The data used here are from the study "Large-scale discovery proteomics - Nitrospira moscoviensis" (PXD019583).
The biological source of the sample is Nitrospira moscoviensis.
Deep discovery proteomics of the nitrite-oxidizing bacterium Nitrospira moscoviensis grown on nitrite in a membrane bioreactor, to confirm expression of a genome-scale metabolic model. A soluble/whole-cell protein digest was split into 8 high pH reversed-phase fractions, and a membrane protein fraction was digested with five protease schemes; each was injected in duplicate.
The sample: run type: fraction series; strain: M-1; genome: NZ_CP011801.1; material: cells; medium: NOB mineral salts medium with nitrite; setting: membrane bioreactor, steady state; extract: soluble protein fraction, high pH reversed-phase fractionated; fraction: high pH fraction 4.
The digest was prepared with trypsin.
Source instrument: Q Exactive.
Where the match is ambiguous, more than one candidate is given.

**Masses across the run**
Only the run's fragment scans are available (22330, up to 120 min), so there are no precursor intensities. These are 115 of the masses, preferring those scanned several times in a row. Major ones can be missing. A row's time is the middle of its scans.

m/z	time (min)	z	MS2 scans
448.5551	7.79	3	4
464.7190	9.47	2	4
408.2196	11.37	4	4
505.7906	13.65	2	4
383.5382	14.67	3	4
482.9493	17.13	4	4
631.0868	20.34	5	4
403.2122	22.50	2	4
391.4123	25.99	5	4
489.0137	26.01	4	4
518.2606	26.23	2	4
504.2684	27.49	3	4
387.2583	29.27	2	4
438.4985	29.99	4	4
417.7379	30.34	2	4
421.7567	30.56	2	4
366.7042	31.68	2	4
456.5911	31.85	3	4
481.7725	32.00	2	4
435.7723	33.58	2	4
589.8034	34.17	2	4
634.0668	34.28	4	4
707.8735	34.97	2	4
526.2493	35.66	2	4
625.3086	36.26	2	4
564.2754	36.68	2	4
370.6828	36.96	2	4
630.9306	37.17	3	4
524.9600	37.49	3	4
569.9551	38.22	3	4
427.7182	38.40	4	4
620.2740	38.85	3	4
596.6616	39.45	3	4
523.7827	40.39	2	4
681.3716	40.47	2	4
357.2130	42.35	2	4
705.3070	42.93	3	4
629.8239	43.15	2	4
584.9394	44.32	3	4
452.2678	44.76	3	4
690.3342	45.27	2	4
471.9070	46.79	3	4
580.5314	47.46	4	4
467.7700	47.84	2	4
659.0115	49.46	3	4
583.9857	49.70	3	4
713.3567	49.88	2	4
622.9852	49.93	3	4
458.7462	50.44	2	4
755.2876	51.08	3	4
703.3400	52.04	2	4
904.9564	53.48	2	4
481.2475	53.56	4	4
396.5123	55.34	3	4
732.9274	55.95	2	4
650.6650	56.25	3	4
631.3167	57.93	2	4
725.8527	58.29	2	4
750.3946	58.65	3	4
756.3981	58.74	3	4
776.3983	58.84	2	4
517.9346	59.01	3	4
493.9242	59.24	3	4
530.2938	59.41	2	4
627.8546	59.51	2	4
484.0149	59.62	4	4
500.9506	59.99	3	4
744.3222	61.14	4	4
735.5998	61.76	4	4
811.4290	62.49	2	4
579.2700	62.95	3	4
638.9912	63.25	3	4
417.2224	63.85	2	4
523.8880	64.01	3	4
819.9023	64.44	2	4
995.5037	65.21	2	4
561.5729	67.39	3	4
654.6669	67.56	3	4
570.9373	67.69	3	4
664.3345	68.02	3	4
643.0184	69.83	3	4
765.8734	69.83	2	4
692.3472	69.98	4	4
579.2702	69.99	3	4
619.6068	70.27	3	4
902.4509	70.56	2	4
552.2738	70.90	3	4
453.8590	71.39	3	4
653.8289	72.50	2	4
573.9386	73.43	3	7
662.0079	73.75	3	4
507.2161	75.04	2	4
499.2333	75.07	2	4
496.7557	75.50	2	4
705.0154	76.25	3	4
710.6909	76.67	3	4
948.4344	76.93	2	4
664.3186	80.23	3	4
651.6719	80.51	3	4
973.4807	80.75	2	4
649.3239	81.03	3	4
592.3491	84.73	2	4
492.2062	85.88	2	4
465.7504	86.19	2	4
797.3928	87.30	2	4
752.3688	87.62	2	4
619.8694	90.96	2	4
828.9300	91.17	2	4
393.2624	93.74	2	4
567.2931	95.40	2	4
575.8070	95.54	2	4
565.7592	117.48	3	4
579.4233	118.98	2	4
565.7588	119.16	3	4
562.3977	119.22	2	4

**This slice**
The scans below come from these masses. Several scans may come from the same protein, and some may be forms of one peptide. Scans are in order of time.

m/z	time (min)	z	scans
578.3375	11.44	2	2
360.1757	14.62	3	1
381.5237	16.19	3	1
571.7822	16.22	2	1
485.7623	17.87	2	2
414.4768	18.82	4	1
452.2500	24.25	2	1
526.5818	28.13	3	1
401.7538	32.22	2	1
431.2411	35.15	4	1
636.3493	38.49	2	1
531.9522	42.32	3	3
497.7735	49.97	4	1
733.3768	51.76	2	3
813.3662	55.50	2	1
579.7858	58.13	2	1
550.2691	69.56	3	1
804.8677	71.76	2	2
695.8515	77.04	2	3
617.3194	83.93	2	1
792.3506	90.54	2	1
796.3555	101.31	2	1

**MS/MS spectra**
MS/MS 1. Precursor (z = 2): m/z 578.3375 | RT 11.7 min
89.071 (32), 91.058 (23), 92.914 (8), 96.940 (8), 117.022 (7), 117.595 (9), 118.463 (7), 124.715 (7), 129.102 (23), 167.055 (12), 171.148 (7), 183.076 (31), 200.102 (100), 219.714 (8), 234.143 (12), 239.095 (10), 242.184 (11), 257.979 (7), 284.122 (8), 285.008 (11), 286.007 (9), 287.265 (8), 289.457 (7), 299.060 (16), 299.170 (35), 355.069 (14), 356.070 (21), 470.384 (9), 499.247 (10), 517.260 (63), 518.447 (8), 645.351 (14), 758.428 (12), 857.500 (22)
Annotation:
y2 234.143
y5 517.260
y6 645.351
y7 758.428
y8 857.500
b2 200.102
b3 299.170
y1-18 129.102
y5-18 499.247
b2-17 183.076
internal LK 242.184
internal PGE 284.122
Leading candidate: AQVVLKPGESK
Conf.: 99%

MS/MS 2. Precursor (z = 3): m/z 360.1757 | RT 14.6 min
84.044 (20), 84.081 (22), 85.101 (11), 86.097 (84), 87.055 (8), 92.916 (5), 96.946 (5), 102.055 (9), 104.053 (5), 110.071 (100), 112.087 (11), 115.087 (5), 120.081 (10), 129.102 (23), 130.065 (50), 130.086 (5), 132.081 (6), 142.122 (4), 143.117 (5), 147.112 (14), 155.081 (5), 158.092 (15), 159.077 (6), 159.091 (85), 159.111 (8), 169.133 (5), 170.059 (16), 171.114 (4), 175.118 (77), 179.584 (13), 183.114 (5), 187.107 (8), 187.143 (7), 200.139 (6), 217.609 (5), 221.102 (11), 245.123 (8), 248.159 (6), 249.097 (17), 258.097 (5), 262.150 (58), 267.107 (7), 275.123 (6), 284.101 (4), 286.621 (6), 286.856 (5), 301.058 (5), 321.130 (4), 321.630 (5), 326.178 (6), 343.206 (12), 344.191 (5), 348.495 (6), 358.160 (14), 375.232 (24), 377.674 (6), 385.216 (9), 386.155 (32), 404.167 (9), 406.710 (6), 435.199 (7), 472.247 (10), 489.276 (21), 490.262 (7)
Annotation:
y1 175.118
y2 262.150
y3 375.232
y4 489.276
y6^2 406.710
b2 267.107
b3 404.167
y1-17 158.092
y2-17 245.123
y4-17 472.247
b2-18 249.097
b3-18 386.155
b4-18^2 286.621
a1 102.055
internal HH 275.123
immonium E-18 84.044
immonium L/I 86.097
immonium N 87.055
immonium H 110.071
immonium R-17 112.087
immonium W 159.091
Leading candidate: EHHWNISR
Conf.: 99%

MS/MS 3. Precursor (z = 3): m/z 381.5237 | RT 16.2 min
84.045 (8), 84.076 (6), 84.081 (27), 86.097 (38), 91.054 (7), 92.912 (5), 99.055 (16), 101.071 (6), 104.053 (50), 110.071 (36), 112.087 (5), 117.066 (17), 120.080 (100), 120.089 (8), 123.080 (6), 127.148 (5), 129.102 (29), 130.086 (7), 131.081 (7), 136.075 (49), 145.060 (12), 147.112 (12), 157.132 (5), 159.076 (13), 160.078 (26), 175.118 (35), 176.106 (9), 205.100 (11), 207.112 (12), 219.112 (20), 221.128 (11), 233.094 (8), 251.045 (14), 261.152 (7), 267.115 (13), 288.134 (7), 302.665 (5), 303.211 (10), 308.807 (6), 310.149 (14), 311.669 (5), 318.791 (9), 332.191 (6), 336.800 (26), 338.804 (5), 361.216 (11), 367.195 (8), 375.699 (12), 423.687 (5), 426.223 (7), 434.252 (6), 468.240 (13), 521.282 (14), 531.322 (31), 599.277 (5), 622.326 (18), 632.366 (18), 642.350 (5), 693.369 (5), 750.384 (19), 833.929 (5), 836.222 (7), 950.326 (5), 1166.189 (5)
Annotation:
y1 175.118
y2 303.211
y3 434.252
y4 521.282
y5 622.326
y5^2 311.669
y6 693.369
y7 750.384
y7^2 375.699
y8^2 426.223
b2 145.060
y5-18^2 302.665
a2 117.066
immonium K-17 84.081
immonium M 104.053
immonium R-17 112.087
immonium F 120.080
Leading candidate: GSFTGATSMKR
Conf.: 99%

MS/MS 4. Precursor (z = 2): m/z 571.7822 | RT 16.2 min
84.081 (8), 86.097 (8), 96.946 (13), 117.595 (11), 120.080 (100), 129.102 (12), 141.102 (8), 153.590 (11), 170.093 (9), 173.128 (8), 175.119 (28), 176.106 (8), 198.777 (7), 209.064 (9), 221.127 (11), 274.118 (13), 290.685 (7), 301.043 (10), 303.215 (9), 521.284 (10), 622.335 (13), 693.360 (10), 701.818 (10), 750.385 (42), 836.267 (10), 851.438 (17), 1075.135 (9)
The same neutral mass as scan 3, in a different charge state and at about the same time. Shared peaks include that scan's y1, y2, y4, y5, y6 and y7.
Annotation:
y1 175.119
y2 303.215
y4 521.284
y5 622.335
y6 693.360
y7 750.385
y8 851.438
b3-18 274.118
immonium K-17 84.081
immonium F 120.080
Leading candidate: GSFTGATSMKR
Conf.: 99%

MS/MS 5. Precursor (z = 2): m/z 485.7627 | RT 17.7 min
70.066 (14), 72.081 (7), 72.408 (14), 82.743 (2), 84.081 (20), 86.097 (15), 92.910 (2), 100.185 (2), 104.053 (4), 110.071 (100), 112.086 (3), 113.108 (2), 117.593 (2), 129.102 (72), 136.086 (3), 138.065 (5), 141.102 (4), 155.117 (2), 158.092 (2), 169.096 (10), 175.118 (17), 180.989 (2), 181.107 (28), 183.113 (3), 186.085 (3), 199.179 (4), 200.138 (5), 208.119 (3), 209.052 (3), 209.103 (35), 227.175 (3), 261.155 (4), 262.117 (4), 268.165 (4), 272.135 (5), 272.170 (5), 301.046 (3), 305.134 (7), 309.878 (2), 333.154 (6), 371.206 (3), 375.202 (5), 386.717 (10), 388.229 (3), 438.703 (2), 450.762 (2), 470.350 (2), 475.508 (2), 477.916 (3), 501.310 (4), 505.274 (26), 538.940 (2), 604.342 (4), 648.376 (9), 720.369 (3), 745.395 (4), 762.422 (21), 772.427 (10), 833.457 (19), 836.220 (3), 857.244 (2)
Annotation:
y1 175.118
y3 388.229
y4 501.310
y5 648.376
y6 762.422
y7 833.457
b2 209.103
y1-17 158.092
y2-17 272.135
y3-17 371.206
y6-17 745.395
b3-18 305.134
a2 181.107
internal AN 186.085
internal NF 262.117
internal ANF 333.154
internal NFI 375.202
immonium V 72.081
immonium L/I 86.097
immonium H 110.071
immonium R-17 112.086
Leading candidate: HANFIVNR
Conf.: 99%
Probable second peptide in the scan: AKPAVPFGGK, charge 2, m/z 486.29; its peaks: b2 200.138, y3 261.155, y5 505.274, y6 604.342, y8 772.427

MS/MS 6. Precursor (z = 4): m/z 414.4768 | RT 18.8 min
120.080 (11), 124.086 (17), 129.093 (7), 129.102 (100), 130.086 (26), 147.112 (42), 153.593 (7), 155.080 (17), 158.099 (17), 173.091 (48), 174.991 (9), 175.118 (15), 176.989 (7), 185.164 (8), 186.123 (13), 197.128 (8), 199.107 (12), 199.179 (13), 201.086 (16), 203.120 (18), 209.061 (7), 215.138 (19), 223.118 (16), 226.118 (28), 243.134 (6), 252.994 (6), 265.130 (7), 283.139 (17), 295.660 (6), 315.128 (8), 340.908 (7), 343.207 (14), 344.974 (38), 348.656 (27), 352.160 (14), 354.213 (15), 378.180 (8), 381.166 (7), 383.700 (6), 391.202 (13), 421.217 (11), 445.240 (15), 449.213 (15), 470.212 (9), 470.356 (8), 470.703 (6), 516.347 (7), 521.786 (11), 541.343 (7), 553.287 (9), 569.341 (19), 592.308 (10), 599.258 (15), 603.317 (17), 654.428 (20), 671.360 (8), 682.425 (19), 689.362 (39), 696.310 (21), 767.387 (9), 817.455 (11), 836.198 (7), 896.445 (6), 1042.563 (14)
Annotation:
y1 147.112
y5 445.240
y6 592.308
y7 689.362
y8 817.455
y10 1042.563
y10^2 521.786
y13^2 671.360
b2 201.086
y1-18 129.102
y1-17 130.086
y2-18 186.123
a2 173.091
internal KPQ 354.213
immonium F 120.080
Leading candidate: AELNGKPQKPFGPSGK
Conf.: 99%

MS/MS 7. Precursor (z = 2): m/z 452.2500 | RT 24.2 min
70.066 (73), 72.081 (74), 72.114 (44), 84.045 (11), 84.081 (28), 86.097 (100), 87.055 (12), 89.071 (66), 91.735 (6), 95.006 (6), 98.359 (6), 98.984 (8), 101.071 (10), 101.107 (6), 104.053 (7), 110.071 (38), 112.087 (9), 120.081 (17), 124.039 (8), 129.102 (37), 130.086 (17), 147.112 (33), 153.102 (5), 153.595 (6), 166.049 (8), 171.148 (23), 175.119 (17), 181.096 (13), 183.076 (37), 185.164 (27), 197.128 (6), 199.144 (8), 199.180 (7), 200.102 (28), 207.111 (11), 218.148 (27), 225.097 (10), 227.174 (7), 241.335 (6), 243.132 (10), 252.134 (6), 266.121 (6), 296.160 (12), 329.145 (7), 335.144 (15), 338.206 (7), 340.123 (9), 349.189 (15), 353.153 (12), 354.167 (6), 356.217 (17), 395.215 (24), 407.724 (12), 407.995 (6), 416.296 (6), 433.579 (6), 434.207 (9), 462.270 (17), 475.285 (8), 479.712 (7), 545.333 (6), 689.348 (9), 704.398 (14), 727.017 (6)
Annotation:
y1 147.112
y2 218.148
y3 349.189
y4 462.270
y6 704.398
b2 200.102
b3 329.145
y1-18 129.102
y1-17 130.086
y7-18^2 407.724
b2-17 183.076
internal EIL-18 338.206
internal EIL 356.217
immonium E-18 84.045
immonium K-17 84.081
immonium L/I 86.097
immonium Q 101.071
immonium K 101.107
immonium M 104.053
Leading candidate: AQEILMAK
Conf.: 99%

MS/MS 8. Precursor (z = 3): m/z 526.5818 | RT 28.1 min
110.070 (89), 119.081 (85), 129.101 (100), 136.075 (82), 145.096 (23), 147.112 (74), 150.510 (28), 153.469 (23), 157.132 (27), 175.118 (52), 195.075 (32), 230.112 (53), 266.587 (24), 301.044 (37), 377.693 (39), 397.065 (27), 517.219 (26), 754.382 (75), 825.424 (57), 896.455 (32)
Annotation:
y1 147.112
y7 754.382
y7^2 377.693
y8 825.424
y9 896.455
b2 230.112
y1-18 129.101
immonium H 110.070
immonium Y 136.075
Leading candidate: TQYGMTAAGGQDHLK
Conf.: 90%

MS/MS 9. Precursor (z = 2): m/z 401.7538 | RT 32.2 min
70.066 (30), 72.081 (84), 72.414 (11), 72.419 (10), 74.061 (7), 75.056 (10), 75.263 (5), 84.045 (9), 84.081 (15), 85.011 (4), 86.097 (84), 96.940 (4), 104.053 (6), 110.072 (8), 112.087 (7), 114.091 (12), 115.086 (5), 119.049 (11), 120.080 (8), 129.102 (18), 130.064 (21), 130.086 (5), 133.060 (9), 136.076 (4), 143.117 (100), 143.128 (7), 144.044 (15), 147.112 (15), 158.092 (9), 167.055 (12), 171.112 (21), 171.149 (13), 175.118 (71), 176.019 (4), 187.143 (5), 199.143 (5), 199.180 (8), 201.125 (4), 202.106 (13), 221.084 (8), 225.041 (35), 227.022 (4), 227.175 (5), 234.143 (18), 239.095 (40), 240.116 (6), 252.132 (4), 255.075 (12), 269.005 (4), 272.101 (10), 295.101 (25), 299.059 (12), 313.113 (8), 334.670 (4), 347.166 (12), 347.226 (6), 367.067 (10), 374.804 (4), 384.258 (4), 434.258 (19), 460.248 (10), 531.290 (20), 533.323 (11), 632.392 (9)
Annotation:
y1 147.112
y2 234.143
y3 347.226
y4 434.258
y5 533.323
y6 632.392
b2 171.112
y1-18 129.102
y1-17 130.086
a2 143.117
immonium V 72.081
immonium K-17 84.081
immonium L/I 86.097
Leading candidate: GIVVSLSK
Conf.: 99%

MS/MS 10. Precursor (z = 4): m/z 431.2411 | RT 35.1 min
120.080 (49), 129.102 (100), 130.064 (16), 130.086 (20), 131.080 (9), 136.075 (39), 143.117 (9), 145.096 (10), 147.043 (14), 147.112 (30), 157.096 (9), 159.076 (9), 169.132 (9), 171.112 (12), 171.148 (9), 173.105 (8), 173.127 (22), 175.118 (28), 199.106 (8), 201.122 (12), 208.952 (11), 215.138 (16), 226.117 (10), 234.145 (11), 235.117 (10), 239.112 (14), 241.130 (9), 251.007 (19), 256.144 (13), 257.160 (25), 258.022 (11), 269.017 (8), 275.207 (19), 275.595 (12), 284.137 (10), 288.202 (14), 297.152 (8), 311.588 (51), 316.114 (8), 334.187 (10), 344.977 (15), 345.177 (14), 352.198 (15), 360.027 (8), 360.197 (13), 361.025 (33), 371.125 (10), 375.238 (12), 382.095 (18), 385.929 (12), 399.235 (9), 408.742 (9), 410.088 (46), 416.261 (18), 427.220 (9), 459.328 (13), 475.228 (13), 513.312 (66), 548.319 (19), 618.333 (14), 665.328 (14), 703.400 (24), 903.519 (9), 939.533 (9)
Annotation:
y1 147.112
y2 275.207
y4 459.328
y6 703.400
y6^2 352.198
y7^2 408.742
y8 903.519
b3 375.238
y1-18 129.102
y1-17 130.086
immonium F 120.080
Leading candidate: KFVASGGTASLDEAIKK
Conf.: 90%

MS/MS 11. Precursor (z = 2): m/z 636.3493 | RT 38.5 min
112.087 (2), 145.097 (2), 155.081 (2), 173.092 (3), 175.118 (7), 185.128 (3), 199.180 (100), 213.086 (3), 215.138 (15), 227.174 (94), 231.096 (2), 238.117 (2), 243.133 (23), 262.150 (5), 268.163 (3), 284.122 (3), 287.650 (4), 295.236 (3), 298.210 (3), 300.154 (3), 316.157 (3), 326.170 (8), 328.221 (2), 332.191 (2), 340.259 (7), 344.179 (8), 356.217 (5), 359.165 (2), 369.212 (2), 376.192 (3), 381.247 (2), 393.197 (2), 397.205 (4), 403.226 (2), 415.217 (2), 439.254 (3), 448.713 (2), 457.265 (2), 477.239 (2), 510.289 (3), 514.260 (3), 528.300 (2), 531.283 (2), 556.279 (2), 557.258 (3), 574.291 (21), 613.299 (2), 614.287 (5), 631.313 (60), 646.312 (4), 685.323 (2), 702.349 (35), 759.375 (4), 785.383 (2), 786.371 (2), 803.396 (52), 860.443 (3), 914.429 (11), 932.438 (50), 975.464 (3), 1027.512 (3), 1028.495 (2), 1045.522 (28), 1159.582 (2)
Annotation:
y1 175.118
y2 262.150
y3 376.192
y4 477.239
y5 574.291
y6 631.313
y6^2 316.157
y7 702.349
y8 803.396
y9 932.438
y10 1045.522
b2 227.174
b3 340.259
y3-17 359.165
y5-18 556.279
y6-18 613.299
y6-17 614.287
y7-17 685.323
y8-18 785.383
y8-17 786.371
y8-18^2 393.197
y9-18 914.429
y10-18 1027.512
y10-17 1028.495
y10-18^2 514.260
a2 199.180
internal TA-28 145.097
internal GP 155.081
internal TA 173.092
internal ET-18 213.086
internal IE-28 215.138
internal ET 231.096
internal IE 243.133
internal IET-18 326.170
internal IET 344.179
internal LIE 356.217
internal IETA 415.217
internal LIET 457.265
immonium R-17 112.087
Leading candidate: LLIETAGPTNSR
Conf.: 99%
Probable second peptide in the scan: ILADTLDQANAK, charge 2, m/z 636.84; its peaks: b3 298.210, y3 332.191, y4 403.226, y5 531.283, y6 646.312, y8 860.443, y9 975.464, y11 1159.582

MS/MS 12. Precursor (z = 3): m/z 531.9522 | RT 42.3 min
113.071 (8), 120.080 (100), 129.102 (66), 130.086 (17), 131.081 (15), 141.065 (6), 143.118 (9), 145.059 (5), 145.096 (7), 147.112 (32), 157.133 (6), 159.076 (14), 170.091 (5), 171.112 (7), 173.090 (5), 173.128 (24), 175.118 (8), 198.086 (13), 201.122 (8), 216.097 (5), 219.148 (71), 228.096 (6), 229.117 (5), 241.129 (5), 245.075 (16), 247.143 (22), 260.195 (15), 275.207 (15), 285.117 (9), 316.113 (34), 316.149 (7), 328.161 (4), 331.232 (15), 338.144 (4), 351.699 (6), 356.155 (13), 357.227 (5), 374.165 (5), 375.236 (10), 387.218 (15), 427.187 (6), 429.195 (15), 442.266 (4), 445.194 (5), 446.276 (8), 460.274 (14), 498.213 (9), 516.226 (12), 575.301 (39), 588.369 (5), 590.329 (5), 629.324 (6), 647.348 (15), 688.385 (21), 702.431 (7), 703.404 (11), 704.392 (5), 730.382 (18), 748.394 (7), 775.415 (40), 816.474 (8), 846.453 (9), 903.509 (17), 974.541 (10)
Against scan 10, this peptide measures about 128.10 Da lighter. Shared peaks include that scan's b3 and y1. Shifted by that mass: that scan's y4 to 331.232 (y3 here), y6 to 575.301 (y5 here), y8 to 775.415 (y7 here).
Annotation:
y1 147.112
y2 260.195
y3 331.232
y4 460.274
y5 575.301
y6 688.385
y7 775.415
y8 846.453
b3 375.236
b4 446.276
b6 590.329
b7 647.348
b8 748.394
y1-18 129.102
y1-17 130.086
y4-18 442.266
b3-18 357.227
b8-18 730.382
internal ASG-18 198.086
internal ASG 216.097
internal DEA 316.113
internal SLD 316.149
internal LDEA 429.195
internal SLDE 445.194
immonium F 120.080
Leading candidate: KFVASGGTASLDEAIK
Conf.: 90%

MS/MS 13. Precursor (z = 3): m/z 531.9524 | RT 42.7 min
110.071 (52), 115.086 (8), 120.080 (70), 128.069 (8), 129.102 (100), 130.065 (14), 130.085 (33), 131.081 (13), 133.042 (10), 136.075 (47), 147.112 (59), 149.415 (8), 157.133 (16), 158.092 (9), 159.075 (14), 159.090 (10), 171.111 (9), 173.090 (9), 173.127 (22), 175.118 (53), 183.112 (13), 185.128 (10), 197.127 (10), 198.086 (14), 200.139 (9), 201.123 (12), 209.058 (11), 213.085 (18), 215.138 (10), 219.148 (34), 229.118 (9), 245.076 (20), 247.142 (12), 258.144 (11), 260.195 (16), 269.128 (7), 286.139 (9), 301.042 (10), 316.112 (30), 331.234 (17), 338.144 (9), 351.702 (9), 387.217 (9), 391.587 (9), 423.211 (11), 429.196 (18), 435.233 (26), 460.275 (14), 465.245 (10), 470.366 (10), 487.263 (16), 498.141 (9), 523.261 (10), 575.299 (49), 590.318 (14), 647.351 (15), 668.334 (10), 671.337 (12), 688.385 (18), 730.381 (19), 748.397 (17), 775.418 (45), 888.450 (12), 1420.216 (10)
Same precursor as scan 12 and at about the same time. Shared peaks include scan 12's b8, y1, y2, y3, y4, y5, y6 and y7.
Annotation:
y1 147.112
y2 260.195
y3 331.234
y4 460.275
y5 575.299
y6 688.385
y7 775.418
b7 647.351
b8 748.397
y1-18 129.102
y1-17 130.085
y9-18^2 465.245
b8-18 730.381
b10-18 888.450
internal VAS 258.144
internal DEA 316.112
internal LDEA 429.196
immonium F 120.080
Leading candidate: KFVASGGTASLDEAIK
Conf.: 99%

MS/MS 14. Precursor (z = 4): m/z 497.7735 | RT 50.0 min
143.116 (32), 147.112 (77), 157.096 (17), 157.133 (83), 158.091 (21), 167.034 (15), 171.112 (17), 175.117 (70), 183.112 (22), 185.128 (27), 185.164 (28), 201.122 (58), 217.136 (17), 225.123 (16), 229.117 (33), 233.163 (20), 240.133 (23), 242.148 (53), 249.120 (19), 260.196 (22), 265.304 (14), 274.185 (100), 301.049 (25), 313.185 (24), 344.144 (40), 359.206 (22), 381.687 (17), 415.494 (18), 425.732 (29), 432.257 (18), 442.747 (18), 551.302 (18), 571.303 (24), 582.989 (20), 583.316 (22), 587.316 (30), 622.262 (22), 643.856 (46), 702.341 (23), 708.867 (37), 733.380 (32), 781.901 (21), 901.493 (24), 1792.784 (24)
Annotation:
y1 147.112
y2 260.196
y8 901.493
y11^2 643.856
y13^2 781.901
y15^3 582.989
b2 242.148
b3 313.185
y8-17^2 442.747
b2-17 225.123
b10-17^2 571.303
Leading candidate: LQALFEKEQAGVREEIK
Conf.: 90%

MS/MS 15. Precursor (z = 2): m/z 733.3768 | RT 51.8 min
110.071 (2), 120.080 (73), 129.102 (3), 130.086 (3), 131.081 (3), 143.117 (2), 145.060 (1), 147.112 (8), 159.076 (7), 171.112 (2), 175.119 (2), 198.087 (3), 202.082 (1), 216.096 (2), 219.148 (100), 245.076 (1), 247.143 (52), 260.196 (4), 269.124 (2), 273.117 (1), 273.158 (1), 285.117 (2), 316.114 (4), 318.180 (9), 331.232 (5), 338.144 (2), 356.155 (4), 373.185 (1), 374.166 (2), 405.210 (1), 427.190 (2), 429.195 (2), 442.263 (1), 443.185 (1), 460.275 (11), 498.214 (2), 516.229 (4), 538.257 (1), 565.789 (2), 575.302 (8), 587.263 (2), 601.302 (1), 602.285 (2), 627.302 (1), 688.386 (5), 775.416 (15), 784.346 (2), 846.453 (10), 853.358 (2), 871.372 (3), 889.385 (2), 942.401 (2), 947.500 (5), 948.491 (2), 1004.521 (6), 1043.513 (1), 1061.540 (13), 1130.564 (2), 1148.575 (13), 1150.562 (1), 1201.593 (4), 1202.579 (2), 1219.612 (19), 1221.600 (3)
Against scan 12, this peptide measures about 128.10 Da lighter. The peaks in common include that scan's y1, y2, y3, y4, y5, y6, y7 and y8. Moved by the same mass: that scan's b3 to 247.143 (b2 here), b4 to 318.180 (b3 here).
Annotation:
y1 147.112
y2 260.196
y3 331.232
y4 460.275
y5 575.302
y6 688.386
y7 775.416
y8 846.453
y9 947.500
y10 1004.521
y11 1061.540
y12 1148.575
y13 1219.612
b2 247.143
b3 318.180
b4 405.210
y1-18 129.102
y1-17 130.086
y4-18 442.263
y12-18 1130.564
y12-18^2 565.789
y13-18 1201.593
y13-17 1202.579
y13-18^2 601.302
b7-18 602.285
a2 219.148
internal AS-28 131.081
internal VA-28 143.117
internal SG 145.060
internal AS 159.076
internal VA 171.112
internal ASG-18 198.087
internal SGG 202.082
internal ASG 216.096
internal DE 245.076
internal ASGG 273.117
internal DEA 316.114
internal LDEA 429.195
immonium F 120.080
Leading candidate: FVASGGTASLDEAIK
Conf.: 99%

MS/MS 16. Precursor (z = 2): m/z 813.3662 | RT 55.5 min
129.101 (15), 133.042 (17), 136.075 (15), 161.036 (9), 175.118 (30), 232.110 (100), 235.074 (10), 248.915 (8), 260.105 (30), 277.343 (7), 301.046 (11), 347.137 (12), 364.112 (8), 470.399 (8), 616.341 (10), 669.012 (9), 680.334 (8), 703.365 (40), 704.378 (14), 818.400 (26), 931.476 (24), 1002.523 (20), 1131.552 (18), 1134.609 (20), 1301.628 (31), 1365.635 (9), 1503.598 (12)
Annotation:
y1 175.118
y5 616.341
y6 703.365
y7 818.400
y8 931.476
y9 1002.523
y10 1131.552
y12 1365.635
b2 260.105
b3 347.137
y12-64 1301.628
a1 133.042
a2 232.110
internal SM(ox) 235.074
Leading candidate: C(cam)VSM(ox)EALDSALQER via the M+1 peak
Conf.: 99%

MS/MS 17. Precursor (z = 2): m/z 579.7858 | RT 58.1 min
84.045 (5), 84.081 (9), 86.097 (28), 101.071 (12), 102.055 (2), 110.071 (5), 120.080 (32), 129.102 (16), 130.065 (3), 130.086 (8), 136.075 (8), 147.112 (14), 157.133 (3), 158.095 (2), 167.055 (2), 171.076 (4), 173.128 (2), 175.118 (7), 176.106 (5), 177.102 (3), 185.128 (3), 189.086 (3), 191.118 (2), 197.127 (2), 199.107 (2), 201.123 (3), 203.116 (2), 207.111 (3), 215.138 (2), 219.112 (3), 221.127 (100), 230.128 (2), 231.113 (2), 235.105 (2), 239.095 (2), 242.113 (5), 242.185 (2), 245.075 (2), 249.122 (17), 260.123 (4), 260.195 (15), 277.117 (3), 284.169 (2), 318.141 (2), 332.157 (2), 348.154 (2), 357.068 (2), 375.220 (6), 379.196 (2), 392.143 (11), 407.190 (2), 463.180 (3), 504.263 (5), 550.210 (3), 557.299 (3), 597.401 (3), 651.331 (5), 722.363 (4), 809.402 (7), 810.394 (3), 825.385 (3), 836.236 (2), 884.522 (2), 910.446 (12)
Annotation:
y1 147.112
y2 260.195
y3 375.220
y4 504.263
y5 651.331
y6 722.363
y7 809.402
y8 910.446
b2 249.122
y1-18 129.102
y1-17 130.086
y2-18 242.185
b2-18 231.113
b3-18 332.157
a2 221.127
internal TS-18 171.076
internal TS 189.086
internal AF-28 191.118
internal AF 219.112
internal TSA-18 242.113
internal ED 245.075
internal TSA 260.123
internal FE 277.117
internal AFE 348.154
internal FED 392.143
internal FTSA 407.190
internal AFED 463.180
immonium E-18 84.045
immonium K-17 84.081
immonium L/I 86.097
immonium E 102.055
immonium F 120.080
Leading candidate: TFTSAFEDIK
Conf.: 99%

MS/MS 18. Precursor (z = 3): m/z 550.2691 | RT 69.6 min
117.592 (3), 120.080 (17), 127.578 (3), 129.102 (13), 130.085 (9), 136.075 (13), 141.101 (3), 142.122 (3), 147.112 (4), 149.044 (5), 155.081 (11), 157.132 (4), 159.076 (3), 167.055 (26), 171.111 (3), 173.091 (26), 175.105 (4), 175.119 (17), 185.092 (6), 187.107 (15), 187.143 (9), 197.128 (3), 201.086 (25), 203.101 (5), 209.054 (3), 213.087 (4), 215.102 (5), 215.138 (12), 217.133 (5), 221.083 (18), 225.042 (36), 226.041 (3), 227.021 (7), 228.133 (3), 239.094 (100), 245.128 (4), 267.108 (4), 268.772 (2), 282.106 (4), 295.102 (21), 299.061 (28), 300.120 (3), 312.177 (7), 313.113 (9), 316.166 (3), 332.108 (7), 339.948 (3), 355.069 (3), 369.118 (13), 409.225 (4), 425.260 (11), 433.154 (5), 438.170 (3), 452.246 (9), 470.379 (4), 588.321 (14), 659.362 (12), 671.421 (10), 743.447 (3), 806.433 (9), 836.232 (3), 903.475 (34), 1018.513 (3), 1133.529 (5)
Annotation:
y1 175.119
y2 312.177
y3 425.260
y4 588.321
y5 659.362
y6 806.433
y7 903.475
y7^2 452.246
y8 1018.513
y9 1133.529
b2 201.086
a2 173.091
internal PFA 316.166
internal TDD 332.108
internal TTDD 433.154
immonium F 120.080
immonium Y 136.075
Leading candidate: AEITTDDPFAYLHR
Conf.: 99%

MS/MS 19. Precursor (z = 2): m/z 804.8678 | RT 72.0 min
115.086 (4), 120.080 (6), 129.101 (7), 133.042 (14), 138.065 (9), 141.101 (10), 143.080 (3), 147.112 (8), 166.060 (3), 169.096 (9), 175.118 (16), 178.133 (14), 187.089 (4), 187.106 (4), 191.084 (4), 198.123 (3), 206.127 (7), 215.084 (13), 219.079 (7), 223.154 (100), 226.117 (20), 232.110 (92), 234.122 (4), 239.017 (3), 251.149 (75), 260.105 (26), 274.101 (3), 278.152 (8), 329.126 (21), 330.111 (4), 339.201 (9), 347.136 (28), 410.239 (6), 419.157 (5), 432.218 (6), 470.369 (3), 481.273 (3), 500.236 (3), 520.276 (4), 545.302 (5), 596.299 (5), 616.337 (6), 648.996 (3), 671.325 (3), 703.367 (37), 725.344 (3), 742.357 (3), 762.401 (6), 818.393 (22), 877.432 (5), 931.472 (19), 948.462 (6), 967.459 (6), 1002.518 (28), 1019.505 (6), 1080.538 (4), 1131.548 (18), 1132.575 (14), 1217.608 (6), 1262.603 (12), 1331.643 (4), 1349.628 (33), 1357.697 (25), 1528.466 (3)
Annotation:
y1 175.118
y3 432.218
y4 545.302
y5 616.337
y6 703.367
y7 818.393
y8 931.472
y9 1002.518
y10 1131.548
y11 1262.603
y12 1349.628
b2 260.105
b3 347.136
b3-18 329.126
a1 133.042
a2 232.110
internal VS-18 169.096
internal VS 187.106
internal SM-28 191.084
internal SM 219.079
internal DSA 274.101
internal SMEA 419.157
Leading candidate: C(cam)VSMEALDSALQER
Conf.: 99%
Probable second peptide in the scan: HLPQLAADELELMK, charge 2, m/z 804.42; its peaks: y1 147.112, b2 251.149, y2 278.152, y4 520.276, y6 762.401, y7 877.432, y8 948.462, y9 1019.505, b11 1217.608, y12 1357.697

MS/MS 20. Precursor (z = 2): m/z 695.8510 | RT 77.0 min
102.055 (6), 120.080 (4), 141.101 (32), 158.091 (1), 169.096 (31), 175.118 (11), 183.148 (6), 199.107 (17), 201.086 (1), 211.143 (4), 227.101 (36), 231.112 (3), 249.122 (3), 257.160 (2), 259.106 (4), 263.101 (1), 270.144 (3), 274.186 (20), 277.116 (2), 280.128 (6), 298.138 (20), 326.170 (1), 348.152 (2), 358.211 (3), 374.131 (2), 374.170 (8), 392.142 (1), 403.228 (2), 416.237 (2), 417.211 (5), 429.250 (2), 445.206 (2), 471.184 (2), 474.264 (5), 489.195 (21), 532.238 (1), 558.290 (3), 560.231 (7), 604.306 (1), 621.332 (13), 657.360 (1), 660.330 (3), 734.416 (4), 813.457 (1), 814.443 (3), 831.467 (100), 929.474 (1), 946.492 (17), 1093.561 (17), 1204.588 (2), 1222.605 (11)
Annotation:
y1 175.118
y2 274.186
y3 403.228
y4 474.264
y5 621.332
y6 734.416
y7 831.467
y7^2 416.237
y8 946.492
y9 1093.561
y10 1222.605
y11^2 660.330
b2 169.096
b3 298.138
b4 445.206
b5 560.231
y1-17 158.091
y2-17 257.160
y5-17 604.306
y7-18 813.457
y7-17 814.443
y8-17 929.474
y10-18 1204.588
b3-18 280.128
a2 141.101
a3 270.144
a4 417.211
a5 532.238
internal PI-28 183.148
internal PE-28 199.107
internal AE 201.086
internal PI 211.143
internal PE 227.101
internal EF-28 249.122
internal EF-18 259.106
internal FD 263.101
internal EF 277.116
internal DPI 326.170
internal FAE 348.152
internal PIF 358.211
internal EFD-18 374.131
internal PEF 374.170
internal EFD 392.142
internal PIFA 429.250
internal PEFD 489.195
internal PIFAE 558.290
internal PIFAEV 657.360
immonium E 102.055
immonium F 120.080
Leading candidate: APEFDPIFAEVR
Conf.: 99%

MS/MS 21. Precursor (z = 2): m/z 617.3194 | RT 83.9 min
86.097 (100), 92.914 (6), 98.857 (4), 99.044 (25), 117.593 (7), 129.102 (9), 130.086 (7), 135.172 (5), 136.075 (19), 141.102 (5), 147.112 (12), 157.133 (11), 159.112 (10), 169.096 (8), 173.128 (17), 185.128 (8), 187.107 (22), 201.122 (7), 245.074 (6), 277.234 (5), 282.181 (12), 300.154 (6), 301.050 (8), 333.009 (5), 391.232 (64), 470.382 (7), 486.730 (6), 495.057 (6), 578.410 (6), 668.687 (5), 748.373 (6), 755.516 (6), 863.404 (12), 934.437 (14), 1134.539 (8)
Annotation:
y1 147.112
y3 391.232
y6 748.373
y7 863.404
y8 934.437
y10 1134.539
b2 187.107
y1-18 129.102
y1-17 130.086
b2-18 169.096
b3-18 282.181
a2 159.112
internal IA-28 157.133
internal SI-28 173.128
internal IA 185.128
internal SI 201.122
internal DE 245.074
internal IAD 300.154
immonium L/I 86.097
Leading candidate: VSIADELDPFK
Conf.: 99%

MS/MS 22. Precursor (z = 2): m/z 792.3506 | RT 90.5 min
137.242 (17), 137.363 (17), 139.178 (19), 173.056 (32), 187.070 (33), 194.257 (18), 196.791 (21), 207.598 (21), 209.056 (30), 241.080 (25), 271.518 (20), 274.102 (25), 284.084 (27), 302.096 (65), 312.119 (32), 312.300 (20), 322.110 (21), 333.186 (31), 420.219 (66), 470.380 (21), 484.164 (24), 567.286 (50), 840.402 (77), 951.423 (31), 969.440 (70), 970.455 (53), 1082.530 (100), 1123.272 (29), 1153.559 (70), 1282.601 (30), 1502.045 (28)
Annotation:
y3 333.186
y4 420.219
y5 567.286
y7 840.402
y8 969.440
y9 1082.530
y10 1153.559
y11 1282.601
b2 173.056
b3 302.096
y8-18 951.423
b3-18 284.084
b5-18 484.164
a3 274.102
internal GE 187.070
Leading candidate: DGEEALEC(cam)LFSTGR
Conf.: 99%

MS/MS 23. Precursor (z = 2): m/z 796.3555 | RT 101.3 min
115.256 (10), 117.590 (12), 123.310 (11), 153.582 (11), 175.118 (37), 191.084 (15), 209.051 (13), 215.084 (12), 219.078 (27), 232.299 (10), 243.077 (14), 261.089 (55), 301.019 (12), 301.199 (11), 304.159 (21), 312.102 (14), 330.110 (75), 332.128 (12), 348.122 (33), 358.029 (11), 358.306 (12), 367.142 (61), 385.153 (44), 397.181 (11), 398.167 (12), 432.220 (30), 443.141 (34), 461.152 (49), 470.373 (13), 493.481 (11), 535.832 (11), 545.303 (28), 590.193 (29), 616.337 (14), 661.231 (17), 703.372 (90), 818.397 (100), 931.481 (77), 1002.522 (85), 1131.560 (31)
Against scan 19, this peptide measures about 17.02 Da lighter. Recurring here: scan 19's y3, y4, y5, y6, y7, y8, y9 and y10. Moved by the same mass: scan 19's b2 to 243.077, b3 to 330.110.
Annotation:
y1 175.118
y2 304.159
y3 432.220
y4 545.303
y5 616.337
y6 703.372
y7 818.397
y8 931.481
y9 1002.522
y10 1131.560
b2 243.077
b3 330.110
b4 461.152
b5 590.193
b6 661.231
b3-18 312.102
b4-18 443.141
a2 215.084
internal SM-28 191.084
internal SM 219.078
internal ME 261.089
internal MEA 332.128
internal SME 348.122
Leading candidate: C(pyrocam)VSMEALDSALQER
Conf.: 75%

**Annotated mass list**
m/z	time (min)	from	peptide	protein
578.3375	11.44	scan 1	AQVVLKPGESK	EfeO-type cupredoxin-like domain-containing protein (A0A0K2GIV1)
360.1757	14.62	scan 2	EHHWNISR	ntrX
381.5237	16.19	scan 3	GSFTGATSMKR	ntrX
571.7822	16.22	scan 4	GSFTGATSMKR	ntrX
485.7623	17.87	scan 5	HANFIVNR	murB
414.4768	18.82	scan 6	AELNGKPQKPFGPSGK	Cytoskeleton protein RodZ-like C-terminal domain-containing protein (A0A0K2GGV8)
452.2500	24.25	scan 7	AQEILMAK	sgaA
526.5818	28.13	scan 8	TQYGMTAAGGQDHLK	sgaA
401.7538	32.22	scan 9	GIVVSLSK	murB
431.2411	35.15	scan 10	KFVASGGTASLDEAIKK	porC
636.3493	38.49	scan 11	LLIETAGPTNSR	ntrX
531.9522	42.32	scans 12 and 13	KFVASGGTASLDEAIK	porC
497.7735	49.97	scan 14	LQALFEKEQAGVREEIK	Uncharacterized protein (A0A0K2G9K5)
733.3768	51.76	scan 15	FVASGGTASLDEAIK	porC
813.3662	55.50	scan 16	C(cam)VSM(ox)EALDSALQER via the M+1 peak	porC
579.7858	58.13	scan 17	TFTSAFEDIK	Putative Transposon Tn7 transposition protein TnsB (A0A0K2GJK8)
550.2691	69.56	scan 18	AEITTDDPFAYLHR	Putative Transposon Tn7 transposition protein TnsB (A0A0K2GJK8)
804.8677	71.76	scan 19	C(cam)VSMEALDSALQER	porC
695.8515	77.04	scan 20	APEFDPIFAEVR	sgaA
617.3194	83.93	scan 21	VSIADELDPFK	Uncharacterized protein (A0A0K2G9K5)
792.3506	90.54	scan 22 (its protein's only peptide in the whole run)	DGEEALEC(cam)LFSTGR	Response regulator receiver protein (A0A0K2GDQ9) (rests on one peptide)
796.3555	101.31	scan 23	C(pyrocam)VSMEALDSALQER (uncertain)	porC, if the peptide is right

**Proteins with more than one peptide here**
- Scans 2, 3, 4 and 11: 3 peptides of Nitrogen assimilation regulatory protein NtrX (ntrX, A0A0K2G9K9). These scans cover residues 152-163, 215-225 and 430-437 of its 464 residues.
- Scans 5 and 9: 2 peptides of UDP-N-acetylenolpyruvoylglucosamine reductase (murB, A0A0K2G802). These scans cover residues 93-100 and 270-277 of its 314 residues.
- Scans 7, 8 and 20: 3 peptides of Serine-glyoxylate transaminase (sgaA, A0A0K2GGS4). These scans cover residues 31-42, 315-329 and 373-380 of its 380 residues.
- Scans 10, 12, 13, 15, 16 and 19: 4 peptides of Pyruvate:ferredoxin oxidoreductase gamma subunit (porC, A0A0K2G9G6). These scans cover residues 159-172 and 176-192 of its 235 residues. Scan 23 may belong here too.
- Scans 14 and 21: 2 peptides of Uncharacterized protein (NITMOv2_1108, A0A0K2G9K5). These scans cover residues 46-56 and 117-133 of its 138 residues.
- Scans 17 and 18: 2 peptides of Putative Transposon Tn7 transposition protein TnsB (NITMOv2_0119, A0A0K2GJK8). These scans cover residues 65-78 and 212-221 of its 729 residues.